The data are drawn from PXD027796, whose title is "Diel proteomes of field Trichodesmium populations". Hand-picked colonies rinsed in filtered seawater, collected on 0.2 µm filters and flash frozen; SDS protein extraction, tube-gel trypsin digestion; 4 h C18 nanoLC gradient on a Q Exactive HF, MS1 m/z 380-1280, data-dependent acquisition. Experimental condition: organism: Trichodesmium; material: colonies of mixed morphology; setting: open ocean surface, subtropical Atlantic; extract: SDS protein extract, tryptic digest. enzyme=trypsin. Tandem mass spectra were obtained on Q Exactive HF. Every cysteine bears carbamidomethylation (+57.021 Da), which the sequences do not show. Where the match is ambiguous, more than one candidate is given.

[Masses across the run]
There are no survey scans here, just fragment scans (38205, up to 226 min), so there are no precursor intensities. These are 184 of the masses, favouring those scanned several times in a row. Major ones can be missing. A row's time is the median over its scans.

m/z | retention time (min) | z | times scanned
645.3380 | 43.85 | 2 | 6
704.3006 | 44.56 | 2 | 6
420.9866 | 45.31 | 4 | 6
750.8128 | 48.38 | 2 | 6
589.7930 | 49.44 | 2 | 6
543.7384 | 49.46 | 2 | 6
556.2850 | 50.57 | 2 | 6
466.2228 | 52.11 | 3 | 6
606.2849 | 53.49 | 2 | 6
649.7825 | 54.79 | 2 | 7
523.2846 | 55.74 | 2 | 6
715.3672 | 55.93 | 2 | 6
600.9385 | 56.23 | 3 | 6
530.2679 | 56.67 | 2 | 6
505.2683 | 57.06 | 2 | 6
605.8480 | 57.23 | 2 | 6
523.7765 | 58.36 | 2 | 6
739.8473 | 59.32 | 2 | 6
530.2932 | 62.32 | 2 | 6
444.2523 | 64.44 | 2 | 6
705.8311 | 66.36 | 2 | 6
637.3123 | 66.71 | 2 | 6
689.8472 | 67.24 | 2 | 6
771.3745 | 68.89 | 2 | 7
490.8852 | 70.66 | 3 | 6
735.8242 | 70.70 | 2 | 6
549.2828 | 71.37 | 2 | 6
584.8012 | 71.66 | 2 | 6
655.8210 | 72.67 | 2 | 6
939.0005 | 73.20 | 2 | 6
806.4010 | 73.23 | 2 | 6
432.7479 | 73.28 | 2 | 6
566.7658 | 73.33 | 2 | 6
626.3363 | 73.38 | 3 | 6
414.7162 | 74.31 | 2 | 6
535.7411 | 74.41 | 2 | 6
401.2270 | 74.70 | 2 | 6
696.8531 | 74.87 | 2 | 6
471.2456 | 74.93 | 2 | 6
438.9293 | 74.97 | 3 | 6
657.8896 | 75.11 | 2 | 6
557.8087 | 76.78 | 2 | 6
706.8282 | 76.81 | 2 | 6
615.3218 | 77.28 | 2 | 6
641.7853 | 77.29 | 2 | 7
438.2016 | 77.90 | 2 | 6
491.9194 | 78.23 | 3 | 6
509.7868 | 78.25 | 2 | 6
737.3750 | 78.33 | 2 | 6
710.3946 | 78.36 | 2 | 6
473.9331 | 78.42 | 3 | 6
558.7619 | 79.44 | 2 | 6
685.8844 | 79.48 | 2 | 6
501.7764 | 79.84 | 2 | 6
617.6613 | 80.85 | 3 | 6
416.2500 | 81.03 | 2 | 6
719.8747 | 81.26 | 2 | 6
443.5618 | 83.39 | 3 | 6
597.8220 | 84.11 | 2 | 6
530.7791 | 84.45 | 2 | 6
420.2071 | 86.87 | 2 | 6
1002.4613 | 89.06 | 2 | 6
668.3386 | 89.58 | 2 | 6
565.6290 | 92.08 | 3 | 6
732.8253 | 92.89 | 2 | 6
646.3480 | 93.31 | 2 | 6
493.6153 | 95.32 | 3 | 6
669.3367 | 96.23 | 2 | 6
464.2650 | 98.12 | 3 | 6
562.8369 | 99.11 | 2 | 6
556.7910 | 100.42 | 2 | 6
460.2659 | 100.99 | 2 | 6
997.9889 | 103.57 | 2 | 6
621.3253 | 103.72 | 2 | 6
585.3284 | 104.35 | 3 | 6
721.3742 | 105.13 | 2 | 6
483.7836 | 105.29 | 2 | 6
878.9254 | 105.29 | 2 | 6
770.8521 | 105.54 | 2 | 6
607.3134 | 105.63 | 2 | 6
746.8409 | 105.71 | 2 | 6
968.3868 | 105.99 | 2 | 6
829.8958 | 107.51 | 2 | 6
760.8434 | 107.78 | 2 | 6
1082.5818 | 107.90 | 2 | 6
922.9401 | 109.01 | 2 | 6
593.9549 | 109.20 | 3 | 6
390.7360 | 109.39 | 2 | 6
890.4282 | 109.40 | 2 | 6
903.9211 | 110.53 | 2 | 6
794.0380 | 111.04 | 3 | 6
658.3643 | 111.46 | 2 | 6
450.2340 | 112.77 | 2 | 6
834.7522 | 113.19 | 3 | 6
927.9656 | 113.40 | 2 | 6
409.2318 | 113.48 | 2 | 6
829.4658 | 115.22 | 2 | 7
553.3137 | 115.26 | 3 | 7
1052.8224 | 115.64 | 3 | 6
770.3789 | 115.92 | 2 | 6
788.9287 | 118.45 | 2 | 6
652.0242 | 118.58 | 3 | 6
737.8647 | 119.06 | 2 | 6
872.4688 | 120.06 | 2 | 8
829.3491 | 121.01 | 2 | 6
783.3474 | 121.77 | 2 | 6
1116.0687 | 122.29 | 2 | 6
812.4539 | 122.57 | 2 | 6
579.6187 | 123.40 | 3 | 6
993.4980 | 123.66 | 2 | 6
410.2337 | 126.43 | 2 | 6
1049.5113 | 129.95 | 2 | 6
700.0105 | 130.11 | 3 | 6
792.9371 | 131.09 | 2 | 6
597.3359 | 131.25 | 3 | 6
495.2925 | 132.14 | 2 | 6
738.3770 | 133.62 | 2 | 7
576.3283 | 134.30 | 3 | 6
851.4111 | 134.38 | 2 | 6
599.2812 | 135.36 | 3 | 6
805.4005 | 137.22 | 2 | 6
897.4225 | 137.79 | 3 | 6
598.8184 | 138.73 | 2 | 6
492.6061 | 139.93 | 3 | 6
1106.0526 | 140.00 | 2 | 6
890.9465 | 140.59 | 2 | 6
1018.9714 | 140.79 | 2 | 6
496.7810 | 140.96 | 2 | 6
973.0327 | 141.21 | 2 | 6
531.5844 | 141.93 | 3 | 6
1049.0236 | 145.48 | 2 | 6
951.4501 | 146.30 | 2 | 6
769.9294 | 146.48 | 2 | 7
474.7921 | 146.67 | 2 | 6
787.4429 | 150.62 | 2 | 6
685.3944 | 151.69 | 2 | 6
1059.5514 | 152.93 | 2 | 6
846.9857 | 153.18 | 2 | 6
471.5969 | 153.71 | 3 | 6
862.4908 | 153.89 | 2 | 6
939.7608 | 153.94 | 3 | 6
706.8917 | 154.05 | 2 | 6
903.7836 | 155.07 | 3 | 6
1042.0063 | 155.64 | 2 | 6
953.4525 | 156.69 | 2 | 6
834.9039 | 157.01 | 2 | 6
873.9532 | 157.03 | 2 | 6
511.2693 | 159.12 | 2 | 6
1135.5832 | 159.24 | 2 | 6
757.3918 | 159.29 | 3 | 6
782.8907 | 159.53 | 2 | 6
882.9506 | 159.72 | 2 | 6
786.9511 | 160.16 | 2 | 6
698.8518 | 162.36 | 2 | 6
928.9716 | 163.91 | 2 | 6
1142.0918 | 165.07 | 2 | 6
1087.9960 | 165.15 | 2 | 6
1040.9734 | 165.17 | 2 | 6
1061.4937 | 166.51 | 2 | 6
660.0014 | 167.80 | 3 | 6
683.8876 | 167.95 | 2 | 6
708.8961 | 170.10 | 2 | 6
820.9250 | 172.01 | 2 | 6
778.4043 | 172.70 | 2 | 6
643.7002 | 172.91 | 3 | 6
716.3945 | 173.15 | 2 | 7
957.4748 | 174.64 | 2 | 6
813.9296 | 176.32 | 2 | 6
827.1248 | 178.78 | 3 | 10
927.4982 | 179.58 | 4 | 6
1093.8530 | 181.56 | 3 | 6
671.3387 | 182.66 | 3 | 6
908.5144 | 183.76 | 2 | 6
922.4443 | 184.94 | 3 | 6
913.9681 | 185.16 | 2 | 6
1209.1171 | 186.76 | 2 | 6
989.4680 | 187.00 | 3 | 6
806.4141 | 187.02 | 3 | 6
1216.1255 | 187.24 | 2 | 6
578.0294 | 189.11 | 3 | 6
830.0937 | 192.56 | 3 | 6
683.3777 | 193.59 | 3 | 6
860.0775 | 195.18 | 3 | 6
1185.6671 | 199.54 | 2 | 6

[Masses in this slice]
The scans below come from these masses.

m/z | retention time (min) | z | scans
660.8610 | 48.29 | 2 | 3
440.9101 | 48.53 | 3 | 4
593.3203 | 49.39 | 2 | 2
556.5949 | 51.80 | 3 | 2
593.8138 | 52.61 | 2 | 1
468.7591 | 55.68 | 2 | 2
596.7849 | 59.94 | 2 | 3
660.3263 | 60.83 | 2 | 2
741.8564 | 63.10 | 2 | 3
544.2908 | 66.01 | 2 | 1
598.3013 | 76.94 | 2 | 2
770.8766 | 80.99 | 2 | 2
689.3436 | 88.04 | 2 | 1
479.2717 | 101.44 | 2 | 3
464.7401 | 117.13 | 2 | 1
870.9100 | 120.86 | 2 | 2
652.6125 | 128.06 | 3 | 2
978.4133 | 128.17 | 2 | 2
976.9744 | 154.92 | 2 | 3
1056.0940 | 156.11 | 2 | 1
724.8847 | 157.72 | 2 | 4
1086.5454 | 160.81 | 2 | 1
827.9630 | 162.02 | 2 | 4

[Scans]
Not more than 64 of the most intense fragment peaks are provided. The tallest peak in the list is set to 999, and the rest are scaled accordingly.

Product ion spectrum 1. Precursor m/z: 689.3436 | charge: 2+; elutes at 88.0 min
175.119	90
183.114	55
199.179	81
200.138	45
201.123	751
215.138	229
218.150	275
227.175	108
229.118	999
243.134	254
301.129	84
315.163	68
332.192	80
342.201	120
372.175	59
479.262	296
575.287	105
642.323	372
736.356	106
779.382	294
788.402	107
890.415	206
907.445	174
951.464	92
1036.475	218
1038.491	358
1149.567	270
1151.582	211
Sequence: VELEQHYFNAK
Assignment confidence: 0.99
Other candidates: none
Peaks accounted for:
175.119	90	?
183.114	55	?
199.179	81	?
200.138	45	y2-H2O
201.123	751	a2
215.138	229	int EL-CO
218.150	275	y2
227.175	108	?
229.118	999	b2
243.134	254	int EL
301.129	84	int HY
315.163	68	y3-NH3
332.192	80	y3
342.201	120	b3
372.175	59	int ELE
479.262	296	y4
575.287	105	y9²⁺
642.323	372	y5
736.356	106	b6
779.382	294	y6
788.402	107	?
890.415	206	y7-NH3
907.445	174	y7
951.464	92	?
1036.475	218	y8
1038.491	358	?
1149.567	270	y9
1151.582	211	?

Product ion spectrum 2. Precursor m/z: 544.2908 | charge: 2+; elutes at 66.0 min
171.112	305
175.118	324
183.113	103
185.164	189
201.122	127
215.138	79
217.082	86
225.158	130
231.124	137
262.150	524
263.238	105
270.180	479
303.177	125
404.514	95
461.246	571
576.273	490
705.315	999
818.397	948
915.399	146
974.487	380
Sequence: LGVIEDSANR[Methyl]
Assignment confidence: 0.70
Other candidates: LGVIED[Methyl]SANR (0.10)
Peaks accounted for under the best match:
171.112	305	b2
175.118	324	?
183.113	103	?
185.164	189	?
201.122	127	?
215.138	79	?
217.082	86	?
225.158	130	?
231.124	137	?
262.150	524	?
263.238	105	?
270.180	479	b3
303.177	125	y2
404.514	95	?
461.246	571	y4
576.273	490	y5
705.315	999	y6
818.397	948	y7
915.399	146	?
974.487	380	y9

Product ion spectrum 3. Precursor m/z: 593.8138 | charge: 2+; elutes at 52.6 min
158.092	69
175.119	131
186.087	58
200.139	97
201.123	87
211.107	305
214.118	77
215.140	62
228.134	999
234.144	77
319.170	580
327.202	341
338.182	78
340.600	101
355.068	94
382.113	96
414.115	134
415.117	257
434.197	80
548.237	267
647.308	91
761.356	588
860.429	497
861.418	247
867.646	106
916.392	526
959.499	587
Sequence: VQVVNVNN[Deamidated]GSR
Assignment confidence: 0.98
Other candidates: none
Peaks accounted for:
158.092	69	y1-NH3
175.119	131	y1
186.087	58	?
200.139	97	a2
201.123	87	?
211.107	305	b2-NH3
214.118	77	int VN
215.140	62	?
228.134	999	b2
234.144	77	?
319.170	580	y3
327.202	341	b3
338.182	78	?
340.600	101	?
355.068	94	?
382.113	96	?
414.115	134	?
415.117	257	?
434.197	80	y4
548.237	267	y5
647.308	91	y6
761.356	588	y7
860.429	497	y8
861.418	247	?
867.646	106	?
916.392	526	?
959.499	587	y9

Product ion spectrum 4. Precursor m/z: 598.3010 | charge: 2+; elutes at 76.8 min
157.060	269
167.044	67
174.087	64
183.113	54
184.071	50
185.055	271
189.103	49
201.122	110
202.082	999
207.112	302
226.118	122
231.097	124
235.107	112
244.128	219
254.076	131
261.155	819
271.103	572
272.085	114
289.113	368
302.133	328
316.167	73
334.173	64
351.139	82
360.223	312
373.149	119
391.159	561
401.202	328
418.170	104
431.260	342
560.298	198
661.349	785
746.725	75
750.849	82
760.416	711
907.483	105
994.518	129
Sequence: SNSFVTEAVNK
Assignment confidence: 0.99
Other candidates: none
Peaks accounted for:
157.060	269	?
167.044	67	?
174.087	64	a2
183.113	54	int VT-H2O
184.071	50	b2-H2O
185.055	271	b2-NH3
189.103	49	?
201.122	110	int VT
202.082	999	b2
207.112	302	int SF-CO
226.118	122	?
231.097	124	int TE
235.107	112	int SF
244.128	219	y2-NH3
254.076	131	?
261.155	819	y2
271.103	572	b3-H2O
272.085	114	b3-NH3
289.113	368	b3
302.133	328	int TEA
316.167	73	int SFV-H2O
334.173	64	int SFV
351.139	82	?
360.223	312	y3
373.149	119	?
391.159	561	?
401.202	328	int VTEA
418.170	104	b4-H2O
431.260	342	y4
560.298	198	y5
661.349	785	y6
746.725	75	?
750.849	82	?
760.416	711	y7
907.483	105	y8
994.518	129	y9

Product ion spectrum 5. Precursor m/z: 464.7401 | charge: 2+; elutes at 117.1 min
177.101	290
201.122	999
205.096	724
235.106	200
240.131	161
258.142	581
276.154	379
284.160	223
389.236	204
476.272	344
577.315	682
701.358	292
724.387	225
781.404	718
Sequence: FGFTSLEK
Assignment confidence: 0.99
Other candidates: none
Peaks accounted for:
177.101	290	a2
201.122	999	int SL
205.096	724	b2
235.106	200	?
240.131	161	?
258.142	581	y2-H2O
276.154	379	y2
284.160	223	?
389.236	204	y3
476.272	344	y4
577.315	682	y5
701.358	292	?
724.387	225	y6
781.404	718	y7

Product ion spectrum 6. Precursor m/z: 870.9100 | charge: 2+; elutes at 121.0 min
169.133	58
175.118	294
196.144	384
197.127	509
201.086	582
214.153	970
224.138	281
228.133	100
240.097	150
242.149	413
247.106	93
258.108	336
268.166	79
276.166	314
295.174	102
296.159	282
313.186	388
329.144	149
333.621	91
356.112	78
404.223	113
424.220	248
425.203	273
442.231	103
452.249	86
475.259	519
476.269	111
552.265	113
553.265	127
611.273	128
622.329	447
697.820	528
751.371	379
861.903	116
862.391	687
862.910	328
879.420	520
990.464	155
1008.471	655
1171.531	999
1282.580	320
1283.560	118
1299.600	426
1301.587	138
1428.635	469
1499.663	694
Sequence: QLAEQYEQEFAQTR
Assignment confidence: 0.99
Other candidates: none
Peaks accounted for:
169.133	58	?
175.118	294	y1
196.144	384	?
197.127	509	?
201.086	582	int AE
214.153	970	a2
224.138	281	b2-H2O
228.133	100	?
240.097	150	int EQ-H2O
242.149	413	b2
247.106	93	?
258.108	336	int EQ
268.166	79	?
276.166	314	y2
295.174	102	b3-H2O
296.159	282	b3-NH3
313.186	388	b3
329.144	149	int AEQ
333.621	91	?
356.112	78	?
404.223	113	y3
424.220	248	b4-H2O
425.203	273	b4-NH3
442.231	103	b4
452.249	86	?
475.259	519	y4
476.269	111	?
552.265	113	?
553.265	127	b5-NH3
611.273	128	?
622.329	447	y5
697.820	528	?
751.371	379	y6
861.903	116	parent-H2O²⁺
862.391	687	b7
862.910	328	?
879.420	520	?
990.464	155	?
1008.471	655	y8
1171.531	999	y9
1282.580	320	?
1283.560	118	?
1299.600	426	y10
1301.587	138	?
1428.635	469	y11
1499.663	694	y12

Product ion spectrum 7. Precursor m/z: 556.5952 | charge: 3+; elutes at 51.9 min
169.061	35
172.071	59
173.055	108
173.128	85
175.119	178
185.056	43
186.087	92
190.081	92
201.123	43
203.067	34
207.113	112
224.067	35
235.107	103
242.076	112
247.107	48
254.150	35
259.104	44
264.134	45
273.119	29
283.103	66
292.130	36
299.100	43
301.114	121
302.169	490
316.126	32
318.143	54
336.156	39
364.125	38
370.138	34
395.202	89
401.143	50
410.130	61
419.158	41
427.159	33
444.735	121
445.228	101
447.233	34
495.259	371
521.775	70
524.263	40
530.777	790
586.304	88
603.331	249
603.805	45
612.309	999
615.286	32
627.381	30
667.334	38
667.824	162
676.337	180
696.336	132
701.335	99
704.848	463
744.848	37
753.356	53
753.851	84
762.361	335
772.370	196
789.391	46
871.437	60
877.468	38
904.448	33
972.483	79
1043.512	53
Sequence: GSN[Deamidated]GQYATVADSANRR
Assignment confidence: 0.99
Other candidates: none
Peaks accounted for:
169.061	35	?
172.071	59	?
173.055	108	int N[Deamidated]G
173.128	85	int TV-CO
175.119	178	y1
185.056	43	int SN[Deamidated]-H2O
186.087	92	int GQ
190.081	92	?
201.123	43	int TV
203.067	34	int SN[Deamidated]
207.113	112	int YA-CO
224.067	35	?
235.107	103	int YA
242.076	112	b3-H2O
247.107	48	?
254.150	35	?
259.104	44	?
264.134	45	int QY-CO
273.119	29	int SAN
283.103	66	?
292.130	36	int QY
299.100	43	b4-H2O
301.114	121	int N[Deamidated]GQ
302.169	490	y5²⁺
316.126	32	?
318.143	54	int YAT-H2O
336.156	39	int YAT
364.125	38	?
370.138	34	?
395.202	89	y7²⁺
401.143	50	?
410.130	61	?
419.158	41	?
427.159	33	b5-H2O
444.735	121	y8²⁺
445.228	101	?
447.233	34	?
495.259	371	y9²⁺
521.775	70	y10-H2O²⁺
524.263	40	?
530.777	790	y10²⁺
586.304	88	y5-NH3
603.331	249	y5
603.805	45	?
612.309	999	y11²⁺
615.286	32	?
627.381	30	?
667.334	38	y12-H2O²⁺
667.824	162	y12-NH3²⁺
676.337	180	y12²⁺
696.336	132	y13-NH3²⁺
701.335	99	y6-NH3
704.848	463	y13²⁺
744.848	37	?
753.356	53	y14-H2O²⁺
753.851	84	y14-NH3²⁺
762.361	335	y14²⁺
772.370	196	y7-NH3
789.391	46	y7
871.437	60	y8-NH3
877.468	38	?
904.448	33	?
972.483	79	y9-NH3
1043.512	53	y10-NH3

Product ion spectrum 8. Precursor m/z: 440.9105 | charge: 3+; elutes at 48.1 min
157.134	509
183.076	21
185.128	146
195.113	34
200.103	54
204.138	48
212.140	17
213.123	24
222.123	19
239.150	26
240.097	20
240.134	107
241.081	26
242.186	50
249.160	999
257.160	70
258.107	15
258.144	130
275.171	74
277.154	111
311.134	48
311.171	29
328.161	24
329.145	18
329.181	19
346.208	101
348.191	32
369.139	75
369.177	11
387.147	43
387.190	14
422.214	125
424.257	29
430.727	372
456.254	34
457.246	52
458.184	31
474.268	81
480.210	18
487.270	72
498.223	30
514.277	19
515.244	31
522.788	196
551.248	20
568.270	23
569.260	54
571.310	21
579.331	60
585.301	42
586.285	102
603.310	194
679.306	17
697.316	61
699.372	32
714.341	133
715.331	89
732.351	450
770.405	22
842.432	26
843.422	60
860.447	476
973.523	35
Sequence: YIAIKEEQAQK
Assignment confidence: 0.99
Other candidates: none
Peaks accounted for:
157.134	509	int IA-CO
183.076	21	?
185.128	146	int IA
195.113	34	?
200.103	54	int QA
204.138	48	?
212.140	17	?
213.123	24	?
222.123	19	?
239.150	26	?
240.097	20	int EQ-H2O
240.134	107	?
241.081	26	?
242.186	50	int IK
249.160	999	a2
257.160	70	y2-H2O
258.107	15	int EQ
258.144	130	y2-NH3
275.171	74	y2
277.154	111	b2
311.134	48	int EQA-H2O
311.171	29	?
328.161	24	int QAQ
329.145	18	int EQA
329.181	19	y3-NH3
346.208	101	y3
348.191	32	b3
369.139	75	?
369.177	11	int KEE-H2O
387.147	43	?
387.190	14	int KEE
422.214	125	y7-NH3²⁺
424.257	29	?
430.727	372	y7²⁺
456.254	34	y4-H2O
457.246	52	y4-NH3
458.184	31	?
474.268	81	y4
480.210	18	?
487.270	72	y8²⁺
498.223	30	?
514.277	19	y9-NH3²⁺
515.244	31	int KEEQ
522.788	196	y9²⁺
551.248	20	?
568.270	23	?
569.260	54	?
571.310	21	?
579.331	60	y10²⁺
585.301	42	y5-H2O
586.285	102	y5-NH3
603.310	194	y5
679.306	17	?
697.316	61	?
699.372	32	?
714.341	133	y6-H2O
715.331	89	y6-NH3
732.351	450	y6
770.405	22	?
842.432	26	y7-H2O
843.422	60	y7-NH3
860.447	476	y7
973.523	35	y8

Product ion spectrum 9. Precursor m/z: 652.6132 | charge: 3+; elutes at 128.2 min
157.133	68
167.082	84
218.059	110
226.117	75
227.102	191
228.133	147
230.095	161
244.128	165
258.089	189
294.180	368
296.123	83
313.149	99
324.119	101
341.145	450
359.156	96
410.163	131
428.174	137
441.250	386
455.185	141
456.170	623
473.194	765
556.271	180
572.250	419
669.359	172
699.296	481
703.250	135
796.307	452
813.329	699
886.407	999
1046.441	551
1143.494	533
Sequence: KDDNPENPCGCIDFFK
Assignment confidence: 0.99
Other candidates: none
Peaks accounted for:
157.133	68	?
167.082	84	?
218.059	110	int CG
226.117	75	b2-H2O
227.102	191	b2-NH3
228.133	147	?
230.095	161	int PC-CO
244.128	165	b2
258.089	189	int PC
294.180	368	y2
296.123	83	?
313.149	99	?
324.119	101	?
341.145	450	b3-H2O
359.156	96	b3
410.163	131	?
428.174	137	?
441.250	386	y3
455.185	141	b4-H2O
456.170	623	b4-NH3
473.194	765	b4
556.271	180	y4
572.250	419	y9²⁺
669.359	172	y5
699.296	481	b6
703.250	135	int PCGCID
796.307	452	b7-NH3
813.329	699	b7
886.407	999	y7
1046.441	551	y8
1143.494	533	y9

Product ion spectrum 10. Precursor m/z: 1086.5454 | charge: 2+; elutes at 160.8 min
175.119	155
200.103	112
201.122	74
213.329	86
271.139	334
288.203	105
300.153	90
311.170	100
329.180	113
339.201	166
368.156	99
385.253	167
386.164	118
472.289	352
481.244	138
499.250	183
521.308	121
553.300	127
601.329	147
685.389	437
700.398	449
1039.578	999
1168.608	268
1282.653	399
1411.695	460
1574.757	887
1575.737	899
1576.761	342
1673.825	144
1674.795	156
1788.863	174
Sequence: AGAALDVYENEPLEVESPLR
Assignment confidence: 0.99
Other candidates: none
Peaks accounted for:
175.119	155	y1
200.103	112	b3
201.122	74	?
213.329	86	?
271.139	334	b4
288.203	105	y2
300.153	90	int ALD
311.170	100	?
329.180	113	?
339.201	166	?
368.156	99	?
385.253	167	y3
386.164	118	?
472.289	352	y4
481.244	138	b6-H2O
499.250	183	b6
521.308	121	?
553.300	127	?
601.329	147	y5
685.389	437	?
700.398	449	y6
1039.578	999	y9
1168.608	268	y10
1282.653	399	y11
1411.695	460	y12
1574.757	887	y13
1575.737	899	?
1576.761	342	?
1673.825	144	y14
1674.795	156	?
1788.863	174	y15

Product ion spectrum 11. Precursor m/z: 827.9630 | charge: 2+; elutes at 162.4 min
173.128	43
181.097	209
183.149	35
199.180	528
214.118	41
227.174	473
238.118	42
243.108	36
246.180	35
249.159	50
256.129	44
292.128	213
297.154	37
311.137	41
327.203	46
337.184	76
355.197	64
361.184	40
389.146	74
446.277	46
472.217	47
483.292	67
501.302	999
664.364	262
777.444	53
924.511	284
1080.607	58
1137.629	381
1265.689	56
Sequence: ILYQGGVFLYPGTVK
Assignment confidence: 0.99
Other candidates: none
Peaks accounted for:
173.128	43	?
181.097	209	?
183.149	35	?
199.180	528	a2
214.118	41	int GGV
227.174	473	b2
238.118	42	int PGT-H2O
243.108	36	int QGG
246.180	35	y2
249.159	50	?
256.129	44	int PGT
292.128	213	int YQ
297.154	37	?
311.137	41	?
327.203	46	?
337.184	76	?
355.197	64	int PGTV
361.184	40	int GGVF
389.146	74	?
446.277	46	?
472.217	47	?
483.292	67	y5-H2O
501.302	999	y5
664.364	262	y6
777.444	53	y7
924.511	284	y8
1080.607	58	y10
1137.629	381	y11
1265.689	56	y12

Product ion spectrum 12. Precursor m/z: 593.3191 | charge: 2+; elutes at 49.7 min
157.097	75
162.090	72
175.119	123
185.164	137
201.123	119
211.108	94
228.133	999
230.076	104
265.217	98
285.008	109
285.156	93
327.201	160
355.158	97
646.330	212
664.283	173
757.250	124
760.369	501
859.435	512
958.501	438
Relative to scan 3, the neutral mass is about 0.99 Da lighter. Recurring here: that scan's b2, b3 and y1. Shifted by that mass: scan 3's y6 to 646.330, y7 to 760.369, y8 to 859.435, y9 to 958.501.
Sequence: VQVVNVNNGSR
Assignment confidence: 0.99
Other candidates: none
Peaks accounted for:
157.097	75	?
162.090	72	?
175.119	123	y1
185.164	137	?
201.123	119	?
211.108	94	b2-NH3
228.133	999	b2
230.076	104	?
265.217	98	?
285.008	109	?
285.156	93	?
327.201	160	b3
355.158	97	?
646.330	212	y6
664.283	173	?
757.250	124	?
760.369	501	y7
859.435	512	y8
958.501	438	y9

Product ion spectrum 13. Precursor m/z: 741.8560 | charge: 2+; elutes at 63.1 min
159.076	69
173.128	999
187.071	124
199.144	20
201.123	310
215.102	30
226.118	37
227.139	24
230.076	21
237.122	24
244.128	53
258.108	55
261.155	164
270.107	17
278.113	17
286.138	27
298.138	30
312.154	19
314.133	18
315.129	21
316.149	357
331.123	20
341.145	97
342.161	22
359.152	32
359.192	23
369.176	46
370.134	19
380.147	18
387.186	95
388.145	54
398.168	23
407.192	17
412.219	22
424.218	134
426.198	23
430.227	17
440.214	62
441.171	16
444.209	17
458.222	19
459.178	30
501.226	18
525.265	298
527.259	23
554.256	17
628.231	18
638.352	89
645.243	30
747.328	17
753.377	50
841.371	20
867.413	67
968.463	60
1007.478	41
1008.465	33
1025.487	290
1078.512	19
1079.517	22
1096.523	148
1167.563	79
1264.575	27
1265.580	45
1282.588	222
Sequence: TVDAAGTNDITYNK
Assignment confidence: 0.99
Other candidates: none
Peaks accounted for:
159.076	69	int GT
173.128	999	a2
187.071	124	int DA
199.144	20	?
201.123	310	b2
215.102	30	int VD
226.118	37	?
227.139	24	?
230.076	21	int ND
237.122	24	?
244.128	53	y2-NH3
258.108	55	int DAA
261.155	164	y2
270.107	17	?
278.113	17	int YN
286.138	27	int VDA
298.138	30	b3-H2O
312.154	19	?
314.133	18	?
315.129	21	int DAAG
316.149	357	b3
331.123	20	int TND
341.145	97	?
342.161	22	?
359.152	32	?
359.192	23	a4
369.176	46	b4-H2O
370.134	19	?
380.147	18	?
387.186	95	b4
388.145	54	int GTND
398.168	23	?
407.192	17	y3-NH3
412.219	22	?
424.218	134	y3
426.198	23	?
430.227	17	a5
440.214	62	b5-H2O
441.171	16	?
444.209	17	int TNDI
458.222	19	b5
459.178	30	?
501.226	18	?
525.265	298	y4
527.259	23	?
554.256	17	?
628.231	18	?
638.352	89	y5
645.243	30	?
747.328	17	?
753.377	50	y6
841.371	20	?
867.413	67	y7
968.463	60	y8
1007.478	41	y9-H2O
1008.465	33	y9-NH3
1025.487	290	y9
1078.512	19	y10-H2O
1079.517	22	y10-H2O iso1
1096.523	148	y10
1167.563	79	y11
1264.575	27	y12-H2O
1265.580	45	?
1282.588	222	y12

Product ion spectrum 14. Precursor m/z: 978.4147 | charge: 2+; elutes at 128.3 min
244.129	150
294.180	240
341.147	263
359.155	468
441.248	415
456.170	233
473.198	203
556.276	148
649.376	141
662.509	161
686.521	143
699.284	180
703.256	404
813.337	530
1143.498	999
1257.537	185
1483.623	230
The same neutral mass as scan 9, in a different charge state and at about the same time. Shared peaks include that scan's b3, b4, b6, b7, y2, y3, y4 and y9.
Sequence: KDDNPENPCGCIDFFK
Assignment confidence: 0.99
Other candidates: none
Peaks accounted for:
244.129	150	b2
294.180	240	y2
341.147	263	b3-H2O
359.155	468	b3
441.248	415	y3
456.170	233	b4-NH3
473.198	203	b4
556.276	148	y4
649.376	141	?
662.509	161	?
686.521	143	?
699.284	180	b6
703.256	404	int PCGCID
813.337	530	b7
1143.498	999	y9
1257.537	185	y10
1483.623	230	y12

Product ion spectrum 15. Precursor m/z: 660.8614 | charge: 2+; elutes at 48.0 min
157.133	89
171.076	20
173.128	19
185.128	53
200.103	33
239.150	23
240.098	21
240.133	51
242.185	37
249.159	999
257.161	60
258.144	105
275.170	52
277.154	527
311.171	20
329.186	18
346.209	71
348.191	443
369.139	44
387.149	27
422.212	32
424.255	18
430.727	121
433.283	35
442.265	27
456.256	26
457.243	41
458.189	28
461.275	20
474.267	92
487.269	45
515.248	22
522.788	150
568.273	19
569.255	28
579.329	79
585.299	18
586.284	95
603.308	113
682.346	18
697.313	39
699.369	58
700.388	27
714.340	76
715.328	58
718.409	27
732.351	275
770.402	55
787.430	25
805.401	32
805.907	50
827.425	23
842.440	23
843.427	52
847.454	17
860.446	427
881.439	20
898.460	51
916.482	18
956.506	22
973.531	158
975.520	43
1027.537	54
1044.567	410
Same neutral mass as scan 8, in a different charge state and at about the same time. The peaks in common include that scan's y5, y6, y7, y7²⁺, y8, y8²⁺, y9²⁺ and y10²⁺.
Sequence: YIAIKEEQAQK
Assignment confidence: 0.99
Other candidates: none
Peaks accounted for:
157.133	89	int IA-CO
171.076	20	?
173.128	19	?
185.128	53	int IA
200.103	33	int QA
239.150	23	?
240.098	21	?
240.133	51	?
242.185	37	int IK
249.159	999	a2
257.161	60	y2-H2O
258.144	105	y2-NH3
275.170	52	y2
277.154	527	b2
311.171	20	?
329.186	18	y3-NH3
346.209	71	y3
348.191	443	b3
369.139	44	int EEQ-H2O
387.149	27	int EEQ
422.212	32	y7-NH3²⁺
424.255	18	?
430.727	121	y7²⁺
433.283	35	a4
442.265	27	int AIKE
456.256	26	y4-H2O
457.243	41	y4-NH3
458.189	28	int EEQA
461.275	20	b4
474.267	92	y4
487.269	45	y8²⁺
515.248	22	int KEEQ
522.788	150	y9²⁺
568.273	19	?
569.255	28	?
579.329	79	y10²⁺
585.299	18	y5-H2O
586.284	95	y5-NH3
603.308	113	y5
682.346	18	?
697.313	39	?
699.369	58	?
700.388	27	?
714.340	76	y6-H2O
715.328	58	y6-NH3
718.409	27	b6
732.351	275	y6
770.402	55	?
787.430	25	?
805.401	32	?
805.907	50	?
827.425	23	?
842.440	23	y7-H2O
843.427	52	y7-NH3
847.454	17	b7
860.446	427	y7
881.439	20	?
898.460	51	?
916.482	18	?
956.506	22	y8-NH3
973.531	158	y8
975.520	43	b8
1027.537	54	y9-NH3
1044.567	410	y9

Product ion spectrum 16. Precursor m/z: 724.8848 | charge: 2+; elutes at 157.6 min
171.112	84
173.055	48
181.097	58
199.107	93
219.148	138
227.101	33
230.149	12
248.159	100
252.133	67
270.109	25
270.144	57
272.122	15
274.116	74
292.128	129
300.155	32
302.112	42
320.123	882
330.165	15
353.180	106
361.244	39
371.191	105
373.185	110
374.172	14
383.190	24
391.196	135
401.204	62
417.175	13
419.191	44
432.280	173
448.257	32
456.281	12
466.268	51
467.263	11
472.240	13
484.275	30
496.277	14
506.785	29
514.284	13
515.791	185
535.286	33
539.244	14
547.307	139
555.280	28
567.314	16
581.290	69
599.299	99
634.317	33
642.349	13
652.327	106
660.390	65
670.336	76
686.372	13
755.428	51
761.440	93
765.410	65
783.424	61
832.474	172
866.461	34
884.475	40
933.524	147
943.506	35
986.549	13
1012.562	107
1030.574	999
Sequence: GDFVPTATIDALTK
Assignment confidence: 0.99
Other candidates: none
Peaks accounted for:
171.112	84	int PT-CO
173.055	48	b2
181.097	58	int PT-H2O
199.107	93	int PT
219.148	138	?
227.101	33	?
230.149	12	y2-H2O
248.159	100	y2
252.133	67	int PTA-H2O
270.109	25	?
270.144	57	int PTA
272.122	15	?
274.116	74	?
292.128	129	a3
300.155	32	int IDA
302.112	42	b3-H2O
320.123	882	b3
330.165	15	int TID
353.180	106	?
361.244	39	y3
371.191	105	int PTAT
373.185	110	?
374.172	14	?
383.190	24	?
391.196	135	a4
401.204	62	int ATID
417.175	13	?
419.191	44	b4
432.280	173	y4
448.257	32	?
456.281	12	?
466.268	51	?
467.263	11	y9²⁺
472.240	13	?
484.275	30	int PTATI
496.277	14	?
506.785	29	y10-H2O²⁺
514.284	13	?
515.791	185	y10²⁺
535.286	33	?
539.244	14	?
547.307	139	y5
555.280	28	?
567.314	16	?
581.290	69	?
599.299	99	int PTATID
634.317	33	?
642.349	13	?
652.327	106	?
660.390	65	y6
670.336	76	?
686.372	13	?
755.428	51	?
761.440	93	y7
765.410	65	?
783.424	61	?
832.474	172	y8
866.461	34	?
884.475	40	?
933.524	147	y9
943.506	35	?
986.549	13	?
1012.562	107	y10-H2O
1030.574	999	y10

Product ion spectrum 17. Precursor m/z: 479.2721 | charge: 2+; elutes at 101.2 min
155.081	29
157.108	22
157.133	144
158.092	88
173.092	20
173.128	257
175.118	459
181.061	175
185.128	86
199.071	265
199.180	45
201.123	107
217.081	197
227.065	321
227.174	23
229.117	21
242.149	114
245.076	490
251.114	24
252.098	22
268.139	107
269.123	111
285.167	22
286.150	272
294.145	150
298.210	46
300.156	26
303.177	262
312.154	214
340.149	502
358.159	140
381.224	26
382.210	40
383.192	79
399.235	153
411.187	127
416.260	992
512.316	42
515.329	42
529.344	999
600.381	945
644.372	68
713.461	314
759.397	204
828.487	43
Sequence: EDLAILQR
Assignment confidence: 0.99
Other candidates: none
Peaks accounted for:
155.081	29	?
157.108	22	y1-H2O
157.133	144	int LA-CO
158.092	88	y1-NH3
173.092	20	?
173.128	257	?
175.118	459	y1
181.061	175	?
185.128	86	int LA
199.071	265	?
199.180	45	int IL-CO
201.123	107	int DL-CO
217.081	197	a2
227.065	321	b2-H2O
227.174	23	int IL
229.117	21	int DL
242.149	114	int LQ
245.076	490	b2
251.114	24	?
252.098	22	?
268.139	107	?
269.123	111	?
285.167	22	y2-H2O
286.150	272	y2-NH3
294.145	150	?
298.210	46	int LAI
300.156	26	int DLA
303.177	262	y2
312.154	214	?
340.149	502	b3-H2O
358.159	140	b3
381.224	26	?
382.210	40	?
383.192	79	?
399.235	153	y3-NH3
411.187	127	b4-H2O
416.260	992	y3
512.316	42	y4-NH3
515.329	42	?
529.344	999	y4
600.381	945	y5
644.372	68	?
713.461	314	y6
759.397	204	?
828.487	43	y7

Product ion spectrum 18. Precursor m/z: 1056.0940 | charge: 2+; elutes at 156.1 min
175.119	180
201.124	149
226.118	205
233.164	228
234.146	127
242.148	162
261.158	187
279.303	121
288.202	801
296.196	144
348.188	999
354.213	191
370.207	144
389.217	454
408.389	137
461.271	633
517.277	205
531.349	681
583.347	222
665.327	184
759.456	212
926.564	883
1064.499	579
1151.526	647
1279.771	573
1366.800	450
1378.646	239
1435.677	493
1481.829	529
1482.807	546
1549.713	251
Sequence: FLQGAIDSPQKPLAAIIGGSK
Assignment confidence: 0.99
Other candidates: none
Peaks accounted for:
175.119	180	?
201.124	149	?
226.118	205	int PQ
233.164	228	a2
234.146	127	y2
242.148	162	int LQ
261.158	187	b2
279.303	121	?
288.202	801	?
296.196	144	?
348.188	999	y4
354.213	191	int PQK
370.207	144	int LQGA
389.217	454	b3
408.389	137	?
461.271	633	y5
517.277	205	b5
531.349	681	?
583.347	222	y12-NH3²⁺
665.327	184	?
759.456	212	?
926.564	883	y10
1064.499	579	?
1151.526	647	?
1279.771	573	y13
1366.800	450	y14
1378.646	239	?
1435.677	493	?
1481.829	529	y15
1482.807	546	?
1549.713	251	?

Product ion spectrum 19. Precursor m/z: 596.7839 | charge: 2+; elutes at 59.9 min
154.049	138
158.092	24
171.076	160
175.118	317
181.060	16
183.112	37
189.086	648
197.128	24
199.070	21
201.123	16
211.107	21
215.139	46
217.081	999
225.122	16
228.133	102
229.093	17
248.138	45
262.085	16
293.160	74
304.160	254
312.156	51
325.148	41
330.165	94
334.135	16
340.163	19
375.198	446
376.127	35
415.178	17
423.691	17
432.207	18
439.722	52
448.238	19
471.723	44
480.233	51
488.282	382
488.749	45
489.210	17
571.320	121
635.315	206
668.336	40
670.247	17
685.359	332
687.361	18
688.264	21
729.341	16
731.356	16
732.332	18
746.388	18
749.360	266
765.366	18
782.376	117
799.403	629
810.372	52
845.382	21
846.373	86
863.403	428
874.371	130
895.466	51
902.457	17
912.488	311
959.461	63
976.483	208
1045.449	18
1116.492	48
Sequence: SELNNM[Oxidation]LAER
Assignment confidence: 0.99
Other candidates: none
Peaks accounted for:
154.049	138	?
158.092	24	y1-NH3
171.076	160	?
175.118	317	y1
181.060	16	?
183.112	37	?
189.086	648	a2
197.128	24	?
199.070	21	b2-H2O
201.123	16	?
211.107	21	?
215.139	46	?
217.081	999	b2
225.122	16	?
228.133	102	int LN
229.093	17	int NN
248.138	45	?
262.085	16	int NM[Oxidation]
293.160	74	?
304.160	254	y2
312.156	51	b3-H2O
325.148	41	?
330.165	94	b3
334.135	16	?
340.163	19	?
375.198	446	y3
376.127	35	int NNM[Oxidation]
415.178	17	?
423.691	17	y7-NH3²⁺
432.207	18	y7²⁺
439.722	52	?
448.238	19	?
471.723	44	?
480.233	51	y8-NH3²⁺
488.282	382	y4
488.749	45	y8²⁺
489.210	17	int LNNM[Oxidation]
571.320	121	y5-CH4SO
635.315	206	y5
668.336	40	?
670.247	17	?
685.359	332	y6-CH4SO
687.361	18	?
688.264	21	b6-NH3
729.341	16	?
731.356	16	y6-H2O
732.332	18	y6-NH3
746.388	18	?
749.360	266	y6
765.366	18	?
782.376	117	?
799.403	629	y7-CH4SO
810.372	52	?
845.382	21	?
846.373	86	y7-NH3
863.403	428	y7
874.371	130	?
895.466	51	?
902.457	17	?
912.488	311	y8-CH4SO
959.461	63	y8-NH3
976.483	208	y8
1045.449	18	?
1116.492	48	?

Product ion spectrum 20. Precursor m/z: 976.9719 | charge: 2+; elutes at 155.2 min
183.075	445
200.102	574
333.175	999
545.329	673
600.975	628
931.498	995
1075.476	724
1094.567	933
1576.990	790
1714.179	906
Sequence: AQESSENLYASIDLVADK
Assignment confidence: 0.90
Other candidates: none
Peaks accounted for:
183.075	445	b2-NH3
200.102	574	b2
333.175	999	y3
545.329	673	y5
600.975	628	?
931.498	995	y9
1075.476	724	?
1094.567	933	y10
1576.990	790	?
1714.179	906	?

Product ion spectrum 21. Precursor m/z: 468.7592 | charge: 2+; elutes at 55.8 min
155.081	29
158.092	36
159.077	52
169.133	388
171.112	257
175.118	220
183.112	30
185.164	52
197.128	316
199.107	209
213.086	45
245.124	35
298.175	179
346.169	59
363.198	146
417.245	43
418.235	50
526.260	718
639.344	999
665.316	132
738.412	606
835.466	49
Sequence: TPVIYTSR
Assignment confidence: 0.99
Other candidates: none
Peaks accounted for:
155.081	29	?
158.092	36	y1-NH3
159.077	52	?
169.133	388	int PV-CO
171.112	257	a2
175.118	220	y1
183.112	30	?
185.164	52	?
197.128	316	int PV
199.107	209	b2
213.086	45	?
245.124	35	y2-NH3
298.175	179	b3
346.169	59	y3-NH3
363.198	146	y3
417.245	43	?
418.235	50	y7²⁺
526.260	718	y4
639.344	999	y5
665.316	132	?
738.412	606	y6
835.466	49	y7

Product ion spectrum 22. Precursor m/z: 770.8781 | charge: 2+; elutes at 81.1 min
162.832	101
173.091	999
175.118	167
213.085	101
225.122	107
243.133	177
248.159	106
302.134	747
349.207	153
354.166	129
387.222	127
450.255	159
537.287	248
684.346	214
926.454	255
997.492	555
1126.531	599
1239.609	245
Sequence: TAELEANQFSTTTK
Assignment confidence: 0.99
Other candidates: none
Peaks accounted for:
162.832	101	?
173.091	999	b2
175.118	167	?
213.085	101	?
225.122	107	int EL-H2O
243.133	177	int EL
248.159	106	y2
302.134	747	b3
349.207	153	y3
354.166	129	?
387.222	127	?
450.255	159	y4
537.287	248	y5
684.346	214	y6
926.454	255	y8
997.492	555	y9
1126.531	599	y10
1239.609	245	y11

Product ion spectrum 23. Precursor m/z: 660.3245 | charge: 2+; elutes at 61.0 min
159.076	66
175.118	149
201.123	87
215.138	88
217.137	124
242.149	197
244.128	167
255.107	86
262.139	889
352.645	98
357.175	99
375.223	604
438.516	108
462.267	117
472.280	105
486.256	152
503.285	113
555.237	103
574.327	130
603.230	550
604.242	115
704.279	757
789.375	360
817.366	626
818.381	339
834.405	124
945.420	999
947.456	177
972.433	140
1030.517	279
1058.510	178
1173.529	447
Sequence: DRTDDTLQLDK
Assignment confidence: 0.99
Other candidates: none
Peaks accounted for:
159.076	66	?
175.118	149	?
201.123	87	?
215.138	88	int TL
217.137	124	?
242.149	197	int LQ
244.128	167	y2-H2O
255.107	86	b2-NH3
262.139	889	y2
352.645	98	b6²⁺
357.175	99	int QLD
375.223	604	y3
438.516	108	?
462.267	117	?
472.280	105	?
486.256	152	y4-NH3
503.285	113	y4
555.237	103	?
574.327	130	?
603.230	550	b5
604.242	115	?
704.279	757	b6
789.375	360	a7
817.366	626	b7
818.381	339	?
834.405	124	?
945.420	999	b8
947.456	177	y8
972.433	140	?
1030.517	279	y9-H2O
1058.510	178	b9
1173.529	447	b10

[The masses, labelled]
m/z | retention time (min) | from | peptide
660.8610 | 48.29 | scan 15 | YIAIKEEQAQK
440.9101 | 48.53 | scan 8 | YIAIKEEQAQK
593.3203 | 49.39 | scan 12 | VQVVNVNNGSR
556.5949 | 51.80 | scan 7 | GSN[Deamidated]GQYATVADSANRR
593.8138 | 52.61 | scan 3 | VQVVNVNN[Deamidated]GSR
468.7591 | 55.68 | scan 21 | TPVIYTSR
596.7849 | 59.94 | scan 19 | SELNNM[Oxidation]LAER
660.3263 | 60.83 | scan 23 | DRTDDTLQLDK
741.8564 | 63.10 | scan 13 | TVDAAGTNDITYNK
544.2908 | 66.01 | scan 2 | LGVIEDSANR[Methyl] (uncertain)
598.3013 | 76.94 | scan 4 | SNSFVTEAVNK
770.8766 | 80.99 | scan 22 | TAELEANQFSTTTK
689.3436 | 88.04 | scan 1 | VELEQHYFNAK
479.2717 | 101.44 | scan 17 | EDLAILQR
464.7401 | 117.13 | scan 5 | FGFTSLEK
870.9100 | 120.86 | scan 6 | QLAEQYEQEFAQTR
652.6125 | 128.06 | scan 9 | KDDNPENPCGCIDFFK
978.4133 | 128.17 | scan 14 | KDDNPENPCGCIDFFK
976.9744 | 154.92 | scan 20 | AQESSENLYASIDLVADK
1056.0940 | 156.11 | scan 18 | FLQGAIDSPQKPLAAIIGGSK
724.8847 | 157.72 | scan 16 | GDFVPTATIDALTK
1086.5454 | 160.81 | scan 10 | AGAALDVYENEPLEVESPLR
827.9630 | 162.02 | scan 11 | ILYQGGVFLYPGTVK